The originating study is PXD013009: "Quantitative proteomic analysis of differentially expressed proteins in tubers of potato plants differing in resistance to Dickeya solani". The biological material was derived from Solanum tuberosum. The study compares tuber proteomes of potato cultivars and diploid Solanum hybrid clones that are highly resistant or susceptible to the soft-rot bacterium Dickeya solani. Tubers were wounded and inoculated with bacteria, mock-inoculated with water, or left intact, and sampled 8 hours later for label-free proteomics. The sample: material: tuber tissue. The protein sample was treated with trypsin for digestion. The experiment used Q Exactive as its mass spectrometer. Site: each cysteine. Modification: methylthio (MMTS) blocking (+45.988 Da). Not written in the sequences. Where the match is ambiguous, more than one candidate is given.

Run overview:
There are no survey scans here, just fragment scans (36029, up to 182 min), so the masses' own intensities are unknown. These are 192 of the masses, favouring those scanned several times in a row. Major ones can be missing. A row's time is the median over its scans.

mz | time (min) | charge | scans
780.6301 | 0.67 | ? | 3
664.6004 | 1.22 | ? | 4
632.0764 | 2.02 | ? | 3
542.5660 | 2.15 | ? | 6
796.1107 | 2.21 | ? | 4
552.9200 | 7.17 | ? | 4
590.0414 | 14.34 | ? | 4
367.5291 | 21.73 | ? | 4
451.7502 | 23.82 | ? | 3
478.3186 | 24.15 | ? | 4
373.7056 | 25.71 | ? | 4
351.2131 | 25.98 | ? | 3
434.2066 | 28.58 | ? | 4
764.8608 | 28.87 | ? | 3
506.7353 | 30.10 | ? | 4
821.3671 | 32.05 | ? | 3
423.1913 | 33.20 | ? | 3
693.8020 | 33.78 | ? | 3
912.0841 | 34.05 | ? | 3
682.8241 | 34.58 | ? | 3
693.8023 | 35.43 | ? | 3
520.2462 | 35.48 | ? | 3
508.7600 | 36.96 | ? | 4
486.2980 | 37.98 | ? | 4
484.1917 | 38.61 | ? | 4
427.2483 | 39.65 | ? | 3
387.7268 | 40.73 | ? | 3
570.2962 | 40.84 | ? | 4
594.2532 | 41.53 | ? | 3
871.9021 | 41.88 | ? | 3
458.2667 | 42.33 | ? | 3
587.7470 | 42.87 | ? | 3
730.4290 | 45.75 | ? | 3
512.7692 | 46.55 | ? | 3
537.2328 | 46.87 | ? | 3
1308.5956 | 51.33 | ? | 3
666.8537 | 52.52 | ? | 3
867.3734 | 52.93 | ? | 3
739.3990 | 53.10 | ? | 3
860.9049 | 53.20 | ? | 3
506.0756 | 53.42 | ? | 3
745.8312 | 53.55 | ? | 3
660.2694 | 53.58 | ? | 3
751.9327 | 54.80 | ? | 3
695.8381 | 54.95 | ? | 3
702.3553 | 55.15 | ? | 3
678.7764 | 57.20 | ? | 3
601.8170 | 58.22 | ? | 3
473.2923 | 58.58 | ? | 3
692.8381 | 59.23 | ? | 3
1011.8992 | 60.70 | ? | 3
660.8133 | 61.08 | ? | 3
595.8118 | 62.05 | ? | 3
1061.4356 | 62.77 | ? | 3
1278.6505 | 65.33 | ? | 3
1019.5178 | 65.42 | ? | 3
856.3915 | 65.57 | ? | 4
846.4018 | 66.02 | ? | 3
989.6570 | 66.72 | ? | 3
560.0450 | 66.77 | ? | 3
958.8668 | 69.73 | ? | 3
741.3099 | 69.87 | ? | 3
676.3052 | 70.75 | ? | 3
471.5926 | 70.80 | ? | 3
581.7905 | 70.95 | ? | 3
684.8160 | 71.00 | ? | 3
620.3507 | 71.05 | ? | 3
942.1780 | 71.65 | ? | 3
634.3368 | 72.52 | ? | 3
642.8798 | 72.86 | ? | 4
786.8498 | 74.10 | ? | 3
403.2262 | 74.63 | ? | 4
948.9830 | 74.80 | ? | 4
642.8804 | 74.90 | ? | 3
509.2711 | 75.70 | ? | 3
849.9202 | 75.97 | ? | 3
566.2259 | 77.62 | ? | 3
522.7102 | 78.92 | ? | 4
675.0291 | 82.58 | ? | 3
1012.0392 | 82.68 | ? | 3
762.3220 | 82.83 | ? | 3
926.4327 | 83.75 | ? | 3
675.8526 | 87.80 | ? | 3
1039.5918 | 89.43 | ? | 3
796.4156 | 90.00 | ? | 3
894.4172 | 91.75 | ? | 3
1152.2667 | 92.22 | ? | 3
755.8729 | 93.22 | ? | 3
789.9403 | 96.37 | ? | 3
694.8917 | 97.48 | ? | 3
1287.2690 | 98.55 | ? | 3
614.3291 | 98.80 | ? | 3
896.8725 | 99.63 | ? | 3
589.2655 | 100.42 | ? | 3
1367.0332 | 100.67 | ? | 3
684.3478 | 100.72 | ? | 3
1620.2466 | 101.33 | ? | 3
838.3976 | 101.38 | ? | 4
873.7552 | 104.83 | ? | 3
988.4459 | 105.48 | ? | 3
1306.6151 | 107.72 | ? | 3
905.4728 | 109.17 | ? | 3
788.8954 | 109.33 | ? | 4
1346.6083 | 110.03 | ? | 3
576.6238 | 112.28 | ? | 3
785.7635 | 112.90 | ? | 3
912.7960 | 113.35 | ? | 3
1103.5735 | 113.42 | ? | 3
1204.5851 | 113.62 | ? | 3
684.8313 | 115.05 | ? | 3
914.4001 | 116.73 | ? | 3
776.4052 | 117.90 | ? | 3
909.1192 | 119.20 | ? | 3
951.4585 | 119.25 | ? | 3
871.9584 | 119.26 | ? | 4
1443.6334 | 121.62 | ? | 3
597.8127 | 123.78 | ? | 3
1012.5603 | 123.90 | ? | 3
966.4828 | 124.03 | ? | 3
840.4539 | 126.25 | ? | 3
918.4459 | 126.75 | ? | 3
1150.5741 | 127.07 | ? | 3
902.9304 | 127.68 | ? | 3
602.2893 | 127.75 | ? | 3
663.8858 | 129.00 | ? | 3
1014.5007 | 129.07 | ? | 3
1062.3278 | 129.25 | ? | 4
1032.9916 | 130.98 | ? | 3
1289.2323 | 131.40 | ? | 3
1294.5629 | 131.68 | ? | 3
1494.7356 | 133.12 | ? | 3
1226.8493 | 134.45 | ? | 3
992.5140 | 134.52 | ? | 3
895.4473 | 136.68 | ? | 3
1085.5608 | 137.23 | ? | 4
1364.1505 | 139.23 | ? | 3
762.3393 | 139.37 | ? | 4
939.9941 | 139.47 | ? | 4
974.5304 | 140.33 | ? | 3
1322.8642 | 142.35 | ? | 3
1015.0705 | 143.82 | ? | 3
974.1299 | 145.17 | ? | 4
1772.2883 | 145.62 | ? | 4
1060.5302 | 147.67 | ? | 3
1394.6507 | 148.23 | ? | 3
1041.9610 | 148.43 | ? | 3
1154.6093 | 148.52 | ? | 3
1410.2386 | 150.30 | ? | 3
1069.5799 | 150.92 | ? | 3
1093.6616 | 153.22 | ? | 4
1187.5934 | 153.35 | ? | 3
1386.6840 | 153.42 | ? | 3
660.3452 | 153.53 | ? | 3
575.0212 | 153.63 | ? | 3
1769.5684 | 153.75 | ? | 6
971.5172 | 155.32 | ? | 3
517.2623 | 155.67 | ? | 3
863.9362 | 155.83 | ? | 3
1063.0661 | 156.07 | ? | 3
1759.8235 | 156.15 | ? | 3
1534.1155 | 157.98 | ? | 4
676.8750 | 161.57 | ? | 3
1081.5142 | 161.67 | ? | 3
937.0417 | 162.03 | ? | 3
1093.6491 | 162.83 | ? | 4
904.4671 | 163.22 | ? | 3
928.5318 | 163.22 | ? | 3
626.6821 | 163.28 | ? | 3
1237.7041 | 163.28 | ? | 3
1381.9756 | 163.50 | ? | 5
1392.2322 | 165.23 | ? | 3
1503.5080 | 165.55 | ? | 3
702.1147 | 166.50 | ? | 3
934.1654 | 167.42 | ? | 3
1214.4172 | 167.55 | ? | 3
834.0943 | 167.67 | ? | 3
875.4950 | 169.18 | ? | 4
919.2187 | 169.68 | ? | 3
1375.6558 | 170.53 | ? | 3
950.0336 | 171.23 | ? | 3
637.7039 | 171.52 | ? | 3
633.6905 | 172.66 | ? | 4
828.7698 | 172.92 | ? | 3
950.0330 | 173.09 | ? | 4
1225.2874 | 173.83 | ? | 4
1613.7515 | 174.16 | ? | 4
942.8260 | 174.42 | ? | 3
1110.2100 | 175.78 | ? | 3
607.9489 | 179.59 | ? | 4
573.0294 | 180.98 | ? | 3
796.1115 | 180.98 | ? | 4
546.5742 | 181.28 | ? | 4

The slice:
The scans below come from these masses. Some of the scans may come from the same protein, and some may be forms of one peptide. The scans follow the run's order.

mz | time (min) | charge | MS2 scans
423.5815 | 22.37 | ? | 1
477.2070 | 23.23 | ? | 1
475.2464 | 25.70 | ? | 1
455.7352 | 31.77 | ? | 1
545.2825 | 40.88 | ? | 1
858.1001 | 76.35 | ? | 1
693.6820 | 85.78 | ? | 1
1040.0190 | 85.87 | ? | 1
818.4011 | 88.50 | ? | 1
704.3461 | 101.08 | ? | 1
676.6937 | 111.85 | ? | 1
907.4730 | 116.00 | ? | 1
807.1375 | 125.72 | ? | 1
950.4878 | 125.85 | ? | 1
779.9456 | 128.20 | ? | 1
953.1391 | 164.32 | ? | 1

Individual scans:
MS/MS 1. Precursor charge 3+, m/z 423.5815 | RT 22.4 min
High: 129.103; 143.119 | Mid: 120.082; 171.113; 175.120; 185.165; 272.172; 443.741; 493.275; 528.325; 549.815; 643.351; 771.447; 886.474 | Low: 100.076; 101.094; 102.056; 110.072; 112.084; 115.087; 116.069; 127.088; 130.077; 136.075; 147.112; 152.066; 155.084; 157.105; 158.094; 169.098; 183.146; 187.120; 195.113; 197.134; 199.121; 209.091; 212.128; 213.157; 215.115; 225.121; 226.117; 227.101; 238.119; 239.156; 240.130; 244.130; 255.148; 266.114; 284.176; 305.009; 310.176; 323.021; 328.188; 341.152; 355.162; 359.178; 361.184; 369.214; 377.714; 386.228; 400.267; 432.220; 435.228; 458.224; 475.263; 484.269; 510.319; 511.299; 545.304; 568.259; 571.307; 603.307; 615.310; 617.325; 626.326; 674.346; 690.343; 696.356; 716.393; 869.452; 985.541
Putative IDs:
#1 AVLVDKDQKPR	99%
Protein: 3-hydroxyisobutyryl-CoA hydrolase (KY290_032685, A0ABQ7UEI5)
Explained peaks: 143.119 a2 | 158.094 y1-NH3 | 171.113 b2 | 175.120 y1 | 244.130 DK internal | 255.148 y2-NH3 | 272.172 y2 | 328.188 LVD internal | 377.714 y6-NH3(2+) | 386.228 y6(2+) | 400.267 y3 | 435.228 y7-NH3(2+) | 443.741 y7(2+) | 458.224 VDKD internal | 484.269 y8-H2O(2+) | 493.275 y8(2+) | 511.299 y4-NH3 | 528.325 y4 | 549.815 y9(2+) | 626.326 y5-NH3 | 643.351 y5 | 771.447 y6 | 869.452 y7-NH3 | 886.474 y7 | 985.541 y8

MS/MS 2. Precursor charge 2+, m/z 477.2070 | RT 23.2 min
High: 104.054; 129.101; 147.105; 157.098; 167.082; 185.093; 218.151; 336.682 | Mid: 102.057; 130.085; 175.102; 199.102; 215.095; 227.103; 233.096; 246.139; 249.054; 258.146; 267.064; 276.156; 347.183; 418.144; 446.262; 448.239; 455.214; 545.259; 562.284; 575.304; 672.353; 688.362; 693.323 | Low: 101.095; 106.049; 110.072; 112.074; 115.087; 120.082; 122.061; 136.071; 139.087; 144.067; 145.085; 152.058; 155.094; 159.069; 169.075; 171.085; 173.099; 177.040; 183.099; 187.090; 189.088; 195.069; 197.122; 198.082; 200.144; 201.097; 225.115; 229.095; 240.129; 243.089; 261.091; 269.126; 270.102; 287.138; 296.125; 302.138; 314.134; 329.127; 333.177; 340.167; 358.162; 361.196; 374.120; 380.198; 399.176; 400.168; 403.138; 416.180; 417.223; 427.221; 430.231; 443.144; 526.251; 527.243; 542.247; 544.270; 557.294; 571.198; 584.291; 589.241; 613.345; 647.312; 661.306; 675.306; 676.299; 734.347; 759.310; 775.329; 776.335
Putative IDs:
#1 EMMNTAEK	70%
#2 anything else	30%
Protein: 2,4-dihydroxyhept-2-ene-1,7-dioic acid aldolase (LOC102578228, M1A587), if the peptide is right
Explained peaks: 102.057 a1 | 104.054 Imm-M | 129.101 y1-H2O | 130.085 y1-NH3 | 233.096 a2 | 258.146 y2-H2O | 261.091 b2 | 269.126 NTA-H2O internal | 276.156 y2 | 287.138 NTA internal | 302.138 TAE internal | 374.120 b3-H2O | 416.180 NTAE internal | 430.231 y4-H2O | 448.239 y4 | 544.270 y5-H2O | 545.259 y5-NH3 | 562.284 y5 | 675.306 y6-H2O | 676.299 y6-NH3 | 693.323 y6

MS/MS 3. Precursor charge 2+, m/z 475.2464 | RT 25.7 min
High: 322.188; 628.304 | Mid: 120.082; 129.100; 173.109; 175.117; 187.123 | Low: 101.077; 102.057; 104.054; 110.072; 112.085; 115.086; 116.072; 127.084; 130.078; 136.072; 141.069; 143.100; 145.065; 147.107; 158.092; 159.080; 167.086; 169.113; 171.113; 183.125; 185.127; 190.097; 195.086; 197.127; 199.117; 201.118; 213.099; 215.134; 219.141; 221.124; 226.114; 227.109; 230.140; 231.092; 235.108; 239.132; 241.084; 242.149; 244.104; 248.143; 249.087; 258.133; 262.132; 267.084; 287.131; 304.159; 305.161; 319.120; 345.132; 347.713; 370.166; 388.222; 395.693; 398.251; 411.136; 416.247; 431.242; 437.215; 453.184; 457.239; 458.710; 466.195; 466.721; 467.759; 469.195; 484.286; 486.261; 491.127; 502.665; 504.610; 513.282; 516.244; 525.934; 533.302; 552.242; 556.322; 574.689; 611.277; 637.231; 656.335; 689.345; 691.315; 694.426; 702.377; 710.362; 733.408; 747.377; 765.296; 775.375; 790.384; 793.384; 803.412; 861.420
Putative IDs:
#1 AAVRDDFR	98%
Protein: 3-hydroxyisobutyryl-CoA hydrolase (KY290_032685, A0ABQ7UEI5)
Explained peaks: 115.086 a2 | 120.082 Imm-F | 158.092 y1-NH3 | 171.113 AV internal | 175.117 y1 | 242.149 b3 | 305.161 y2-NH3 | 322.188 y2 | 395.693 y6-NH3(2+) | 398.251 b4 | 437.215 y3 | 513.282 b5 | 552.242 y4 | 611.277 b6-NH3 | 628.304 b6 | 691.315 y5-NH3 | 747.377 a7 | 775.375 b7 | 790.384 y6-NH3 | 861.420 y7-NH3

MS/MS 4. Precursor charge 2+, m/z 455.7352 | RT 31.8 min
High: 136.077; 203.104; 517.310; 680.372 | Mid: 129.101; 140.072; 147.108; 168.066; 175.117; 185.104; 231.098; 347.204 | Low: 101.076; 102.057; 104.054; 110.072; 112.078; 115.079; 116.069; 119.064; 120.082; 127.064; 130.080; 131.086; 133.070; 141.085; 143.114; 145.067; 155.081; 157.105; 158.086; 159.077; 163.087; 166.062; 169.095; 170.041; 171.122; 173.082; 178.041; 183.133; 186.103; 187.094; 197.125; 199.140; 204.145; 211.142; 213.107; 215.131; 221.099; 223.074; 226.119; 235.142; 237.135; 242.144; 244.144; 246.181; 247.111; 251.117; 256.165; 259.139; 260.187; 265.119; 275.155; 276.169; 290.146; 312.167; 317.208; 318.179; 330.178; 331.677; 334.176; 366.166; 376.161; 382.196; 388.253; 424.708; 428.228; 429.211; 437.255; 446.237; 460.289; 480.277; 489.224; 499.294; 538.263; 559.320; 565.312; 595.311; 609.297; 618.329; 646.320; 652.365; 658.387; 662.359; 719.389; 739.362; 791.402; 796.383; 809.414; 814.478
Putative IDs:
#1 TEYGIATR	99%
Protein: 3-hydroxyisobutyryl-CoA hydrolase (KY290_032685, A0ABQ7UEI5)
Explained peaks: 136.077 Imm-Y | 175.117 y1 | 203.104 a2 | 231.098 b2 | 259.139 y2-NH3 | 276.169 y2 | 330.178 y3-NH3 | 334.176 YGI internal | 347.204 y3 | 366.166 a3 | 460.289 y4 | 499.294 y5-H2O | 517.310 y5 | 662.359 y6-H2O | 680.372 y6 | 791.402 y7-H2O | 809.414 y7

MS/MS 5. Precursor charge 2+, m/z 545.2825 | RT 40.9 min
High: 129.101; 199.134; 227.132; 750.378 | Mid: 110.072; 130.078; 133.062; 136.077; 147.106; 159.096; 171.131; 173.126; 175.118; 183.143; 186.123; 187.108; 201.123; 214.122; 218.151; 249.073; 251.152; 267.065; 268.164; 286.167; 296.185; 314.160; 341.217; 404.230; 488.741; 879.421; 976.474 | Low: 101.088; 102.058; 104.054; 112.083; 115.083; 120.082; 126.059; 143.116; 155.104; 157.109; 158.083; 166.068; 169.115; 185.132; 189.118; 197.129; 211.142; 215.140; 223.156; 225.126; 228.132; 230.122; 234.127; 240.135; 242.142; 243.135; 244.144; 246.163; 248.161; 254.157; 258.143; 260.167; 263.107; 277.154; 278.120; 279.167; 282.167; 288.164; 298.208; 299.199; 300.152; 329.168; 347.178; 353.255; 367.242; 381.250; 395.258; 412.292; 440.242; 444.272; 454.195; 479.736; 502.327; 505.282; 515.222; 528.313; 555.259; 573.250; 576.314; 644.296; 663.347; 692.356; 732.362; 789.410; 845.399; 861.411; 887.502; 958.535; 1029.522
Putative IDs:
#1 IPESSATWAK	99%
Protein: 2,4-dihydroxyhept-2-ene-1,7-dioic acid aldolase (LOC102578228, M1A587)
Explained peaks: 129.101 y1-H2O | 201.123 y2-NH3 | 211.142 b2 | 218.151 y2 | 404.230 y3 | 479.736 y9-H2O(2+) | 488.741 y9(2+) | 505.282 y4 | 573.250 PESSAT internal | 576.314 y5 | 663.347 y6 | 732.362 y7-H2O | 750.378 y7 | 861.411 y8-H2O | 879.421 y8 | 976.474 y9

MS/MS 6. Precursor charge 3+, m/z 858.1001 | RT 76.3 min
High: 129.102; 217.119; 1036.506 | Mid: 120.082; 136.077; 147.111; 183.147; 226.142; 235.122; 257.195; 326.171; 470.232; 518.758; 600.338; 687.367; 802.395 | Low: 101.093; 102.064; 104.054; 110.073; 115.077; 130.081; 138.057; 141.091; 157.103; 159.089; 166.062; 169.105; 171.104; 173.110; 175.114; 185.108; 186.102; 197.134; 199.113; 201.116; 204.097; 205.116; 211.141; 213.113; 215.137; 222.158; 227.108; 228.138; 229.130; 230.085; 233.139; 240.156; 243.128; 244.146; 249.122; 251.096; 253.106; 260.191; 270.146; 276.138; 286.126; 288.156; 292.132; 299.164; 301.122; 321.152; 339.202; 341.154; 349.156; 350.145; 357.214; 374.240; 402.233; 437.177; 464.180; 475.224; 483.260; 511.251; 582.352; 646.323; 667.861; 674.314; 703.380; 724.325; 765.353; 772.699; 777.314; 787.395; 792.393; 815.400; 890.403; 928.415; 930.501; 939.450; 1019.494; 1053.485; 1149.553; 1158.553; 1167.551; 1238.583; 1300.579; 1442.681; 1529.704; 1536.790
Putative IDs:
#1 KKPLDGGAYLSGFAMPHDSPENLK	99%
Protein: 2,4-dihydroxyhept-2-ene-1,7-dioic acid aldolase (LOC102578228, M1A587)
Explained peaks: 104.054 Imm-M | 110.073 Imm-H | 120.082 Imm-F | 129.102 b2(2+) | 136.077 Imm-Y | 147.111 y1 | 257.195 b2 | 292.132 GAY internal | 326.171 PLD internal | 350.145 PHD internal | 357.214 y3-NH3 | 374.240 y3 | 437.177 PHDS internal | 470.232 y8(2+) | 511.251 PLDGGA internal | 518.758 y9(2+) | 600.338 y5 | 667.861 b13(2+) | 687.367 y6 | 703.380 b14(2+) | 765.353 y14(2+) | 772.699 y22(3+) | 802.395 y7 | 815.400 y23(3+) | 930.501 b9 | 939.450 y8 | 1036.506 y9 | 1053.485 y20(2+) | 1158.553 y22(2+) | 1167.551 y10 | 1238.583 y11 | 1442.681 y13 | 1529.704 y14 | 1536.790 b15

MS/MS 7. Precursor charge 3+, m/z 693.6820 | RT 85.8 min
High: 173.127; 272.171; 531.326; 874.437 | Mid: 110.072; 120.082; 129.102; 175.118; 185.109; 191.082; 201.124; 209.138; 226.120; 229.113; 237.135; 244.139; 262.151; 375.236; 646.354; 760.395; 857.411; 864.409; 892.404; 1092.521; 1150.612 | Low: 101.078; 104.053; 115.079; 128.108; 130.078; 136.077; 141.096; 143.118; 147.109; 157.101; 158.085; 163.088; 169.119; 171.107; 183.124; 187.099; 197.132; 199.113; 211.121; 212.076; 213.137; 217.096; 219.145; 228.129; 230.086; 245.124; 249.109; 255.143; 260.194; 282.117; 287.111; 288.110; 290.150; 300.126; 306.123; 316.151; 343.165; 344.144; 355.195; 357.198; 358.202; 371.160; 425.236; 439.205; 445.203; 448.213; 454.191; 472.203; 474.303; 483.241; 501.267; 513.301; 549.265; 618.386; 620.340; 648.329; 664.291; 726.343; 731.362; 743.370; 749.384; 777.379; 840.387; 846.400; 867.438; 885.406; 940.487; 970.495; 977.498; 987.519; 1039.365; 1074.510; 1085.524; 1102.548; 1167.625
Putative IDs:
#1 SIDKGFTDLDLNNDGVLSR	99%
Protein: EF-hand domain-containing protein (KY290_002019, A0ABQ7WNV5)
Explained peaks: 120.082 Imm-F | 173.127 a2 | 175.118 y1 | 201.124 b2 | 244.139 y2-H2O | 245.124 y2-NH3 | 262.151 y2 | 316.151 b3 | 344.144 DLD internal | 375.236 y3 | 474.303 y4 | 501.267 b5 | 531.326 y5 | 620.340 a6 | 646.354 y6 | 648.329 b6 | 743.370 y7-NH3 | 749.384 b7 | 760.395 y7 | 846.400 b8-H2O | 857.411 y8-NH3 | 864.409 b8 | 874.437 y8 | 970.495 y9-NH3 | 977.498 b9 | 987.519 y9 | 1074.510 b10-H2O | 1085.524 y10-NH3 | 1092.521 b10 | 1102.548 y10

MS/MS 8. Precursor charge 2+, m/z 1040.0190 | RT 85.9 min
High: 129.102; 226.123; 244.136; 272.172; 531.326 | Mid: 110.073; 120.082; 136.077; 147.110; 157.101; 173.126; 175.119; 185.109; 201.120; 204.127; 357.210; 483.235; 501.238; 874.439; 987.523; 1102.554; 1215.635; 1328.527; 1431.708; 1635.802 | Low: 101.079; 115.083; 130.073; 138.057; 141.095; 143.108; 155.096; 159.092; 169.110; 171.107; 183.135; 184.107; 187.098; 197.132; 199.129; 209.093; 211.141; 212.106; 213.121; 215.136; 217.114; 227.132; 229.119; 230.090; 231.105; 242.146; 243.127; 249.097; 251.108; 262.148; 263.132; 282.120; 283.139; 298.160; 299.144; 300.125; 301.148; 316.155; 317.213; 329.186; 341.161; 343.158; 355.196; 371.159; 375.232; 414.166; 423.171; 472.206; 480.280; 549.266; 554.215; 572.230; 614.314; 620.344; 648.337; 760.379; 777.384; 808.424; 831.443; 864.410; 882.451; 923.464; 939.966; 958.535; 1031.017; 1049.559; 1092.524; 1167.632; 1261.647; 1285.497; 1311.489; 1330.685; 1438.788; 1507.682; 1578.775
Same neutral mass as scan 7, at another charge and at about the same time. Recurring here: that scan's b10, y1, y2, y3, y5, y8, y9 and y10.
Putative IDs:
#1 SIDKGFTDLDLNNDGVLSR	99%
Protein: EF-hand domain-containing protein (KY290_002019, A0ABQ7WNV5)
Explained peaks: 120.082 Imm-F | 173.126 a2 | 175.119 y1 | 262.148 y2 | 316.155 b3 | 375.232 y3 | 531.326 y5 | 620.344 a6 | 648.337 b6 | 864.410 b8 | 874.439 y8 | 882.451 y16(2+) | 939.966 y17(2+) | 987.523 y9 | 1031.017 precursor-H2O(2+) | 1092.524 b10 | 1102.554 y10 | 1215.635 y11 | 1431.708 y13 | 1578.775 y14 | 1635.802 y15

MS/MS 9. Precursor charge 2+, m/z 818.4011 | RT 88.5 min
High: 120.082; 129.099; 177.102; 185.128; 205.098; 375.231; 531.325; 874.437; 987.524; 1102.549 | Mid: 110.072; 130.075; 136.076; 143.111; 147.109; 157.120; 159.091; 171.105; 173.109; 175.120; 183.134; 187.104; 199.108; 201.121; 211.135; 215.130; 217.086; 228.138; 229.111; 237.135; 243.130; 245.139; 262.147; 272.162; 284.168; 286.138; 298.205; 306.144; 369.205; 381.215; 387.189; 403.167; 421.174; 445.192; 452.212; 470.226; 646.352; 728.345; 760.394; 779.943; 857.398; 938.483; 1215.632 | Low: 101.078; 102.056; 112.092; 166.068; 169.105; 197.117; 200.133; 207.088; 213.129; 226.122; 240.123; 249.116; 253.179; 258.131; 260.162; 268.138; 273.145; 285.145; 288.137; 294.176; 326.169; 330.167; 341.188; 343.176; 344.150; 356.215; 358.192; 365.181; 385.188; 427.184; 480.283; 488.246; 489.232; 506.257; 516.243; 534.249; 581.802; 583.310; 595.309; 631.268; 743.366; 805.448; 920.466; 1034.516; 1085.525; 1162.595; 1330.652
Against scan 8, this peptide measures about 443.24 Da lighter. The peaks in common include scan 8's y1, y2, y3, y5, y8, y9, y10 and y11. Moved by the same mass: scan 8's b6 to 205.098 (b2 here), b8 to 421.174 (b4 here).
Putative IDs:
#1 GFTDLDLNNDGVLSR	99%
Protein: EF-hand domain-containing protein (KY290_002019, A0ABQ7WNV5)
Explained peaks: 120.082 Imm-F | 175.120 y1 | 177.102 a2 | 201.121 LS internal | 205.098 b2 | 262.147 y2 | 288.137 b3-H2O | 306.144 b3 | 330.167 TDL internal | 375.231 y3 | 403.167 b4-H2O | 421.174 b4 | 445.192 TDLD internal | 506.257 a5 | 516.243 b5-H2O | 531.325 y5 | 534.249 b5 | 631.268 b6-H2O | 646.352 y6 | 743.366 y7-NH3 | 760.394 y7 | 857.398 y8-NH3 | 874.437 y8 | 987.524 y9 | 1085.525 y10-NH3 | 1102.549 y10 | 1215.632 y11 | 1330.652 y12

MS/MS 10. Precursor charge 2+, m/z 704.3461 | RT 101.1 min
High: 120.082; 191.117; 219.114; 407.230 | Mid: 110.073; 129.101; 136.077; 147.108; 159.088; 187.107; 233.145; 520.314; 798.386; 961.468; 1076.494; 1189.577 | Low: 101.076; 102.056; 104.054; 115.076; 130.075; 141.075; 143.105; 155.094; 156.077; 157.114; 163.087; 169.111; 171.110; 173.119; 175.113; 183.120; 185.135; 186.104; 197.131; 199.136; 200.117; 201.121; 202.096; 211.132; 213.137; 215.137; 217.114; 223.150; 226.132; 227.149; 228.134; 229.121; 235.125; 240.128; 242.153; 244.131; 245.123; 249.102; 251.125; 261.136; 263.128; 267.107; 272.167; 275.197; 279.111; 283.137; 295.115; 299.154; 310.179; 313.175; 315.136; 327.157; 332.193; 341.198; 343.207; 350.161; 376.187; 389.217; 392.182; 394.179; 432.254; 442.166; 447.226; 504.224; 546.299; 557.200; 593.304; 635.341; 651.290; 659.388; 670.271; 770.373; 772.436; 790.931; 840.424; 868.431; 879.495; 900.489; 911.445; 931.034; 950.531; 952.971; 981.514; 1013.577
Putative IDs:
#1 AFLDYYDLPYK	99%
Protein: Prostaglandin E synthase 2 (LOC102605251, M1ALL9)
Explained peaks: 120.082 Imm-F | 136.077 Imm-Y | 191.117 a2 | 219.114 b2 | 229.121 LD internal | 310.179 y2 | 332.193 b3 | 376.187 FLD internal | 389.217 y3-H2O | 392.182 LDY internal | 407.230 y3 | 447.226 b4 | 520.314 y4 | 635.341 y5 | 961.468 y7 | 1076.494 y8 | 1189.577 y9

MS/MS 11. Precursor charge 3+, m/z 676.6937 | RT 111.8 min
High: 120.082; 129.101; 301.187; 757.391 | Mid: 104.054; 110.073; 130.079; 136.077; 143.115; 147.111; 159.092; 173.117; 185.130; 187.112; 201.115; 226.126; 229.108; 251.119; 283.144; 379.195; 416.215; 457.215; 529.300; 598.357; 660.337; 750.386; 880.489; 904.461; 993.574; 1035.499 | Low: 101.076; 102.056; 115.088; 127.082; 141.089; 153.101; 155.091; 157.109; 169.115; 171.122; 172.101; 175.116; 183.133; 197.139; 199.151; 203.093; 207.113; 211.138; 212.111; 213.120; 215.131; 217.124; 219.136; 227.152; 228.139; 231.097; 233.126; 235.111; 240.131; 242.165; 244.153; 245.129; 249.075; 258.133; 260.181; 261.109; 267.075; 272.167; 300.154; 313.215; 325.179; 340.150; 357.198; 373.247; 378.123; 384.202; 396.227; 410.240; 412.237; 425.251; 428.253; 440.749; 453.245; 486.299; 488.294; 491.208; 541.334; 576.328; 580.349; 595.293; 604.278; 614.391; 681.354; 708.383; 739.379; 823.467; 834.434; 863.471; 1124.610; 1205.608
Putative IDs:
#1 KALDLGPQGIMFPMIDGPK	99%
Protein: 2,4-dihydroxyhept-2-ene-1,7-dioic acid aldolase (LOC102578228, M1A587)
Explained peaks: 104.054 Imm-M | 120.082 Imm-F | 129.101 y1-H2O | 147.111 y1 | 185.130 AL internal | 245.129 FP internal | 300.154 ALD internal | 301.187 y3 | 379.195 y7(2+) | 396.227 LGPQ internal | 410.240 b4-H2O | 412.237 b8(2+) | 416.215 y4 | 428.253 b4 | 440.749 b9(2+) | 457.215 PMID internal | 529.300 y5 | 541.334 b5 | 580.349 b6-H2O | 598.357 b6 | 660.337 y6 | 739.379 y7-H2O | 750.386 b14(2+) | 757.391 y7 | 823.467 b8 | 863.471 b9-NH3 | 880.489 b9 | 904.461 y8 | 993.574 b10 | 1035.499 y9 | 1124.610 b11 | 1205.608 y11

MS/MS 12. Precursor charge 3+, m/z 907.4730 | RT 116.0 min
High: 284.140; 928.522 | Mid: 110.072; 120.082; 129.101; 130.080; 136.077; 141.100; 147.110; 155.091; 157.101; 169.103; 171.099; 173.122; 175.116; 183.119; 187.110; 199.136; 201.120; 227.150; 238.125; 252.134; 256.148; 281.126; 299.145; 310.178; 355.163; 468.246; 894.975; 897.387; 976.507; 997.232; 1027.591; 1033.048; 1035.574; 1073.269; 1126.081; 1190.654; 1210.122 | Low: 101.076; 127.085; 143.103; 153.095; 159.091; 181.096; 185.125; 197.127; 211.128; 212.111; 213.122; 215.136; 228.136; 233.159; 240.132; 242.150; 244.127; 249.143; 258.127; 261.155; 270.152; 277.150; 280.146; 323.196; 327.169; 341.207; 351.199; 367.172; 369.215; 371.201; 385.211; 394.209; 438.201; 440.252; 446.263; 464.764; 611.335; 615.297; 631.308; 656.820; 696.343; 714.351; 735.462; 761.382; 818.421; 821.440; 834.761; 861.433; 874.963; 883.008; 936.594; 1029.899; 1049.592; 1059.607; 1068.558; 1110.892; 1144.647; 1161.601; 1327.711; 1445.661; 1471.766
Putative IDs:
#1 ISTPADALYFGLGSHYVPSANLGTLR	99%
Protein: 3-hydroxyisobutyryl-CoA hydrolase (KY290_032685, A0ABQ7UEI5)
Explained peaks: 110.072 Imm-H | 120.082 Imm-F | 136.077 Imm-Y | 228.136 GLG internal | 355.163 PADA internal | 464.764 y9(2+) | 468.246 PADAL internal | 631.308 PADALY internal | 821.440 y16(2+) | 894.975 y17(2+) | 928.522 y9 | 976.507 y18(2+) | 1027.591 y10 | 1033.048 y19(2+) | 1068.558 y20(2+) | 1126.081 y21(2+) | 1161.601 y22(2+) | 1190.654 y11 | 1210.122 y23(2+) | 1327.711 y12 | 1471.766 y14

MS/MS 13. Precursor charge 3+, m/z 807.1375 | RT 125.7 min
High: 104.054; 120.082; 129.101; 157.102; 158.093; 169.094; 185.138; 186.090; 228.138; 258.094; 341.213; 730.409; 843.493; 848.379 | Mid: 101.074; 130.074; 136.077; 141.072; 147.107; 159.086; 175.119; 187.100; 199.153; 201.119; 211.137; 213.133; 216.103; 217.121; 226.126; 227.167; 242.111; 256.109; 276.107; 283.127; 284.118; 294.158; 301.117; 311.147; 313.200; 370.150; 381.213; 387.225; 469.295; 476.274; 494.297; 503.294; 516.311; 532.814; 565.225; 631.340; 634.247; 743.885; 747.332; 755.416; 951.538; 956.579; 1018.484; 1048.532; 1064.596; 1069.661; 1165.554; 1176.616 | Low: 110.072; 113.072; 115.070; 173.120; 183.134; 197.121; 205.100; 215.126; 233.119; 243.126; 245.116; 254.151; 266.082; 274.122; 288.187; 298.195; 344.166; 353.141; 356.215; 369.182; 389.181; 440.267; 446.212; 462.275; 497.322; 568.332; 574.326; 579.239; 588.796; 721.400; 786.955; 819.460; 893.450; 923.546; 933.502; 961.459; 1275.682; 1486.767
Putative IDs:
#1 RQIVNSGPVIASQLLLVDEVIR	99%
Protein: Uncharacterized protein (KY290_015167, A0ABQ7VRR0)
Explained peaks: 158.093 y1-NH3 | 175.119 y1 | 476.274 b9(2+) | 497.322 b4 | 516.311 y4 | 532.814 b10(2+) | 568.332 b11(2+) | 631.340 y5 | 730.409 y6 | 755.416 b7 | 843.493 y7 | 923.546 a9 | 951.538 b9 | 956.579 y8 | 1069.661 y9

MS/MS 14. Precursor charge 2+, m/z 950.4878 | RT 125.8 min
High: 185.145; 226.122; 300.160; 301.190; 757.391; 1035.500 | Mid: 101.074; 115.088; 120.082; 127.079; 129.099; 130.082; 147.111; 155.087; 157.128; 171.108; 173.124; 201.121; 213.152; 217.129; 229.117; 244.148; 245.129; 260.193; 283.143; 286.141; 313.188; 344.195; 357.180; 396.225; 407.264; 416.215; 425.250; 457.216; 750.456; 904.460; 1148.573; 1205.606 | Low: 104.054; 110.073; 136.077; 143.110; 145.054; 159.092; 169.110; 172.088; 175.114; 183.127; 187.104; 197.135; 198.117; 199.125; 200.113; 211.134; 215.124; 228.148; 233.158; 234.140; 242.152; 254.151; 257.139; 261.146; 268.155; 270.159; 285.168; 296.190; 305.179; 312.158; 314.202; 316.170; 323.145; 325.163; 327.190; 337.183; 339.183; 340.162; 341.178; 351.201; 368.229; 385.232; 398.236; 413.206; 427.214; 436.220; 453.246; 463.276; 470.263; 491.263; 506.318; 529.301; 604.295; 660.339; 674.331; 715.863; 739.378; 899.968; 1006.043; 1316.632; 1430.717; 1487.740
Relative to scan 11, this peptide measures about 128.10 Da lighter. Shared peaks include that scan's y3, y4, y5, y6, y7, y8, y9 and y11. Moved by the same mass: that scan's b6 to 470.263 (b5 here).
Putative IDs:
#1 ALDLGPQGIMFPMIDGPK	99%
Protein: 2,4-dihydroxyhept-2-ene-1,7-dioic acid aldolase (LOC102578228, M1A587)
Explained peaks: 104.054 Imm-M | 120.082 Imm-F | 147.111 y1 | 286.141 DLG internal | 301.190 y3 | 340.162 GPQG internal | 396.225 LGPQ internal | 416.215 y4 | 470.263 b5 | 529.301 y5 | 660.339 y6 | 674.331 PQGIMF internal | 715.863 y13(2+) | 739.378 y7-H2O | 757.391 y7 | 904.460 y8 | 1035.500 y9 | 1205.606 y11 | 1316.632 y12-NH3 | 1430.717 y13 | 1487.740 y14

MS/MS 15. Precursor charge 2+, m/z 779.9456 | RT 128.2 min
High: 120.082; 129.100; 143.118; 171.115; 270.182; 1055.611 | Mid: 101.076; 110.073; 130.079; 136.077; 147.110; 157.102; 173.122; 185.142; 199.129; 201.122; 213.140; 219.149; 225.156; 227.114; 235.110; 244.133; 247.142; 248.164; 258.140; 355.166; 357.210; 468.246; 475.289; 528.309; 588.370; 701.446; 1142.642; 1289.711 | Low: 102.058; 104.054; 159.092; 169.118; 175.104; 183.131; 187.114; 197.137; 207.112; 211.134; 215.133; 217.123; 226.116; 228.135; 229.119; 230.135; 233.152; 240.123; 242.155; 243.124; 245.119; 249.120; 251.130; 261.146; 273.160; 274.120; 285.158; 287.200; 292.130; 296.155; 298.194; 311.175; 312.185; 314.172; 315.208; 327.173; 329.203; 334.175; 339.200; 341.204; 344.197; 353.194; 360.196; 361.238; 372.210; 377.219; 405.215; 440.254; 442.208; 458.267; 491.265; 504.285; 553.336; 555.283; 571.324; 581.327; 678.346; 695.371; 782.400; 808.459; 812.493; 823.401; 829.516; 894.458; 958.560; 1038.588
Putative IDs:
#1 GLVFSPEQILNLTK	99%
Protein: Uncharacterized protein ycf23 (KY290_014287, A0ABQ7VP69)
Explained peaks: 120.082 Imm-F | 143.118 a2 | 147.110 y1 | 171.115 b2 | 248.164 y2 | 270.182 b3 | 334.175 VFS internal | 458.267 y4-NH3 | 468.246 PEQI internal | 475.289 y4 | 504.285 b5 | 528.309 y9(2+) | 581.327 PEQIL internal | 588.370 y5 | 695.371 PEQILN internal | 812.493 y7-NH3 | 829.516 y7 | 958.560 y8 | 1038.588 y9-NH3 | 1055.611 y9 | 1142.642 y10 | 1289.711 y11

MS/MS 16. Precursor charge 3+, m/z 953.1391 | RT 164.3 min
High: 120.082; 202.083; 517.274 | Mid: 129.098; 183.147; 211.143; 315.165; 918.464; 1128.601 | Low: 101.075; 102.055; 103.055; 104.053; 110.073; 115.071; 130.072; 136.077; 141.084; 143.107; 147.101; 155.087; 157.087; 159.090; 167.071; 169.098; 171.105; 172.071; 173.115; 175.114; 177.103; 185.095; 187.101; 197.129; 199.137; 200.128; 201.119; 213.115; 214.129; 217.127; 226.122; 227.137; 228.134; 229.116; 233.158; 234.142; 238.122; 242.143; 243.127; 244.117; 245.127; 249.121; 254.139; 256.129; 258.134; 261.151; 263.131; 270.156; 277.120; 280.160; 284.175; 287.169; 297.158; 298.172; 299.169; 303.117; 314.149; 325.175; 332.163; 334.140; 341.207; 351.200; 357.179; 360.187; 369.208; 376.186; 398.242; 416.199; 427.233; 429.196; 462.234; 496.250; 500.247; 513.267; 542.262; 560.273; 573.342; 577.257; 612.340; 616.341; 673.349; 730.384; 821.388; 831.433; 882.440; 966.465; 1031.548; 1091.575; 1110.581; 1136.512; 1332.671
Putative IDs:
#1 SNIFDPFSLDLFEGFPISTNVPSSAR	99%
Protein: Chloroplast small heat shock protein class I (LOC102589396, M1AU51)
Explained peaks: 102.055 Imm-E | 120.082 Imm-F | 197.129 VP internal | 202.083 b2 | 211.143 PI internal | 228.134 NI internal | 245.127 PF internal | 249.121 FE-CO internal | 277.120 FE internal | 287.169 a3 | 297.158 b3-H2O | 314.149 PFS-H2O internal | 315.165 b3 | 332.163 PFS internal | 334.140 FEG internal | 357.179 y7-NH3(2+) | 376.186 IFD internal | 462.234 b4 | 500.247 y5-NH3 | 513.267 PISTN internal | 517.274 y5 | 560.273 PFSLD internal | 577.257 b5 | 616.341 y6 | 730.384 y7 | 821.388 b7 | 831.433 y8 | 918.464 y9 | 1031.548 y10 | 1110.581 y11-H2O | 1128.601 y11

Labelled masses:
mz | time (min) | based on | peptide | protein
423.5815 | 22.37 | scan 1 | AVLVDKDQKPR | 3-hydroxyisobutyryl-CoA hydrolase (A0ABQ7UEI5)
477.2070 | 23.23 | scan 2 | EMMNTAEK (uncertain) | 2,4-dihydroxyhept-2-ene-1,7-dioic acid aldolase (M1A587), if the peptide is right
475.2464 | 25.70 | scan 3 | AAVRDDFR | 3-hydroxyisobutyryl-CoA hydrolase (A0ABQ7UEI5)
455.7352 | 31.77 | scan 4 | TEYGIATR | 3-hydroxyisobutyryl-CoA hydrolase (A0ABQ7UEI5)
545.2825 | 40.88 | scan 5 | IPESSATWAK | 2,4-dihydroxyhept-2-ene-1,7-dioic acid aldolase (M1A587)
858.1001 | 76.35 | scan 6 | KKPLDGGAYLSGFAMPHDSPENLK | 2,4-dihydroxyhept-2-ene-1,7-dioic acid aldolase (M1A587)
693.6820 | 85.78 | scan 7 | SIDKGFTDLDLNNDGVLSR | EF-hand domain-containing protein (A0ABQ7WNV5)
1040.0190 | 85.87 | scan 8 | SIDKGFTDLDLNNDGVLSR | EF-hand domain-containing protein (A0ABQ7WNV5)
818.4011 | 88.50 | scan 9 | GFTDLDLNNDGVLSR | EF-hand domain-containing protein (A0ABQ7WNV5)
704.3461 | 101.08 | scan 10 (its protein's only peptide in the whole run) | AFLDYYDLPYK | Prostaglandin E synthase 2 (M1ALL9) (rests on one peptide)
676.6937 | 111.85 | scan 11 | KALDLGPQGIMFPMIDGPK | 2,4-dihydroxyhept-2-ene-1,7-dioic acid aldolase (M1A587)
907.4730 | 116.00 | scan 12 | ISTPADALYFGLGSHYVPSANLGTLR | 3-hydroxyisobutyryl-CoA hydrolase (A0ABQ7UEI5)
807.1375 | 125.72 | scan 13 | RQIVNSGPVIASQLLLVDEVIR | Uncharacterized protein (A0ABQ7VRR0)
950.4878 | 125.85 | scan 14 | ALDLGPQGIMFPMIDGPK | 2,4-dihydroxyhept-2-ene-1,7-dioic acid aldolase (M1A587)
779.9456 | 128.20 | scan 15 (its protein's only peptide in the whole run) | GLVFSPEQILNLTK | Uncharacterized protein ycf23 (A0ABQ7VP69) (rests on one peptide)
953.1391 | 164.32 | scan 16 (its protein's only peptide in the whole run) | SNIFDPFSLDLFEGFPISTNVPSSAR | Chloroplast small heat shock protein class I (M1AU51) (rests on one peptide)

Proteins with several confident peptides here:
- Scans 1, 3, 4 and 12: 4 peptides of 3-hydroxyisobutyryl-CoA hydrolase (KY290_032685, A0ABQ7UEI5). These scans cover residues 178-203, 320-335 and 340-350 of its 379 residues.
- Scans 5, 6, 11 and 14: 4 peptides of 2,4-dihydroxyhept-2-ene-1,7-dioic acid aldolase (LOC102578228, M1A587). These scans cover residues 143-171 and 277-300 of its 354 residues. Scan 2 may belong here too.
- Scans 7, 8 and 9: 2 peptides of EF-hand domain-containing protein (KY290_002019, A0ABQ7WNV5). These scans cover residues 24-42 of its 139 residues.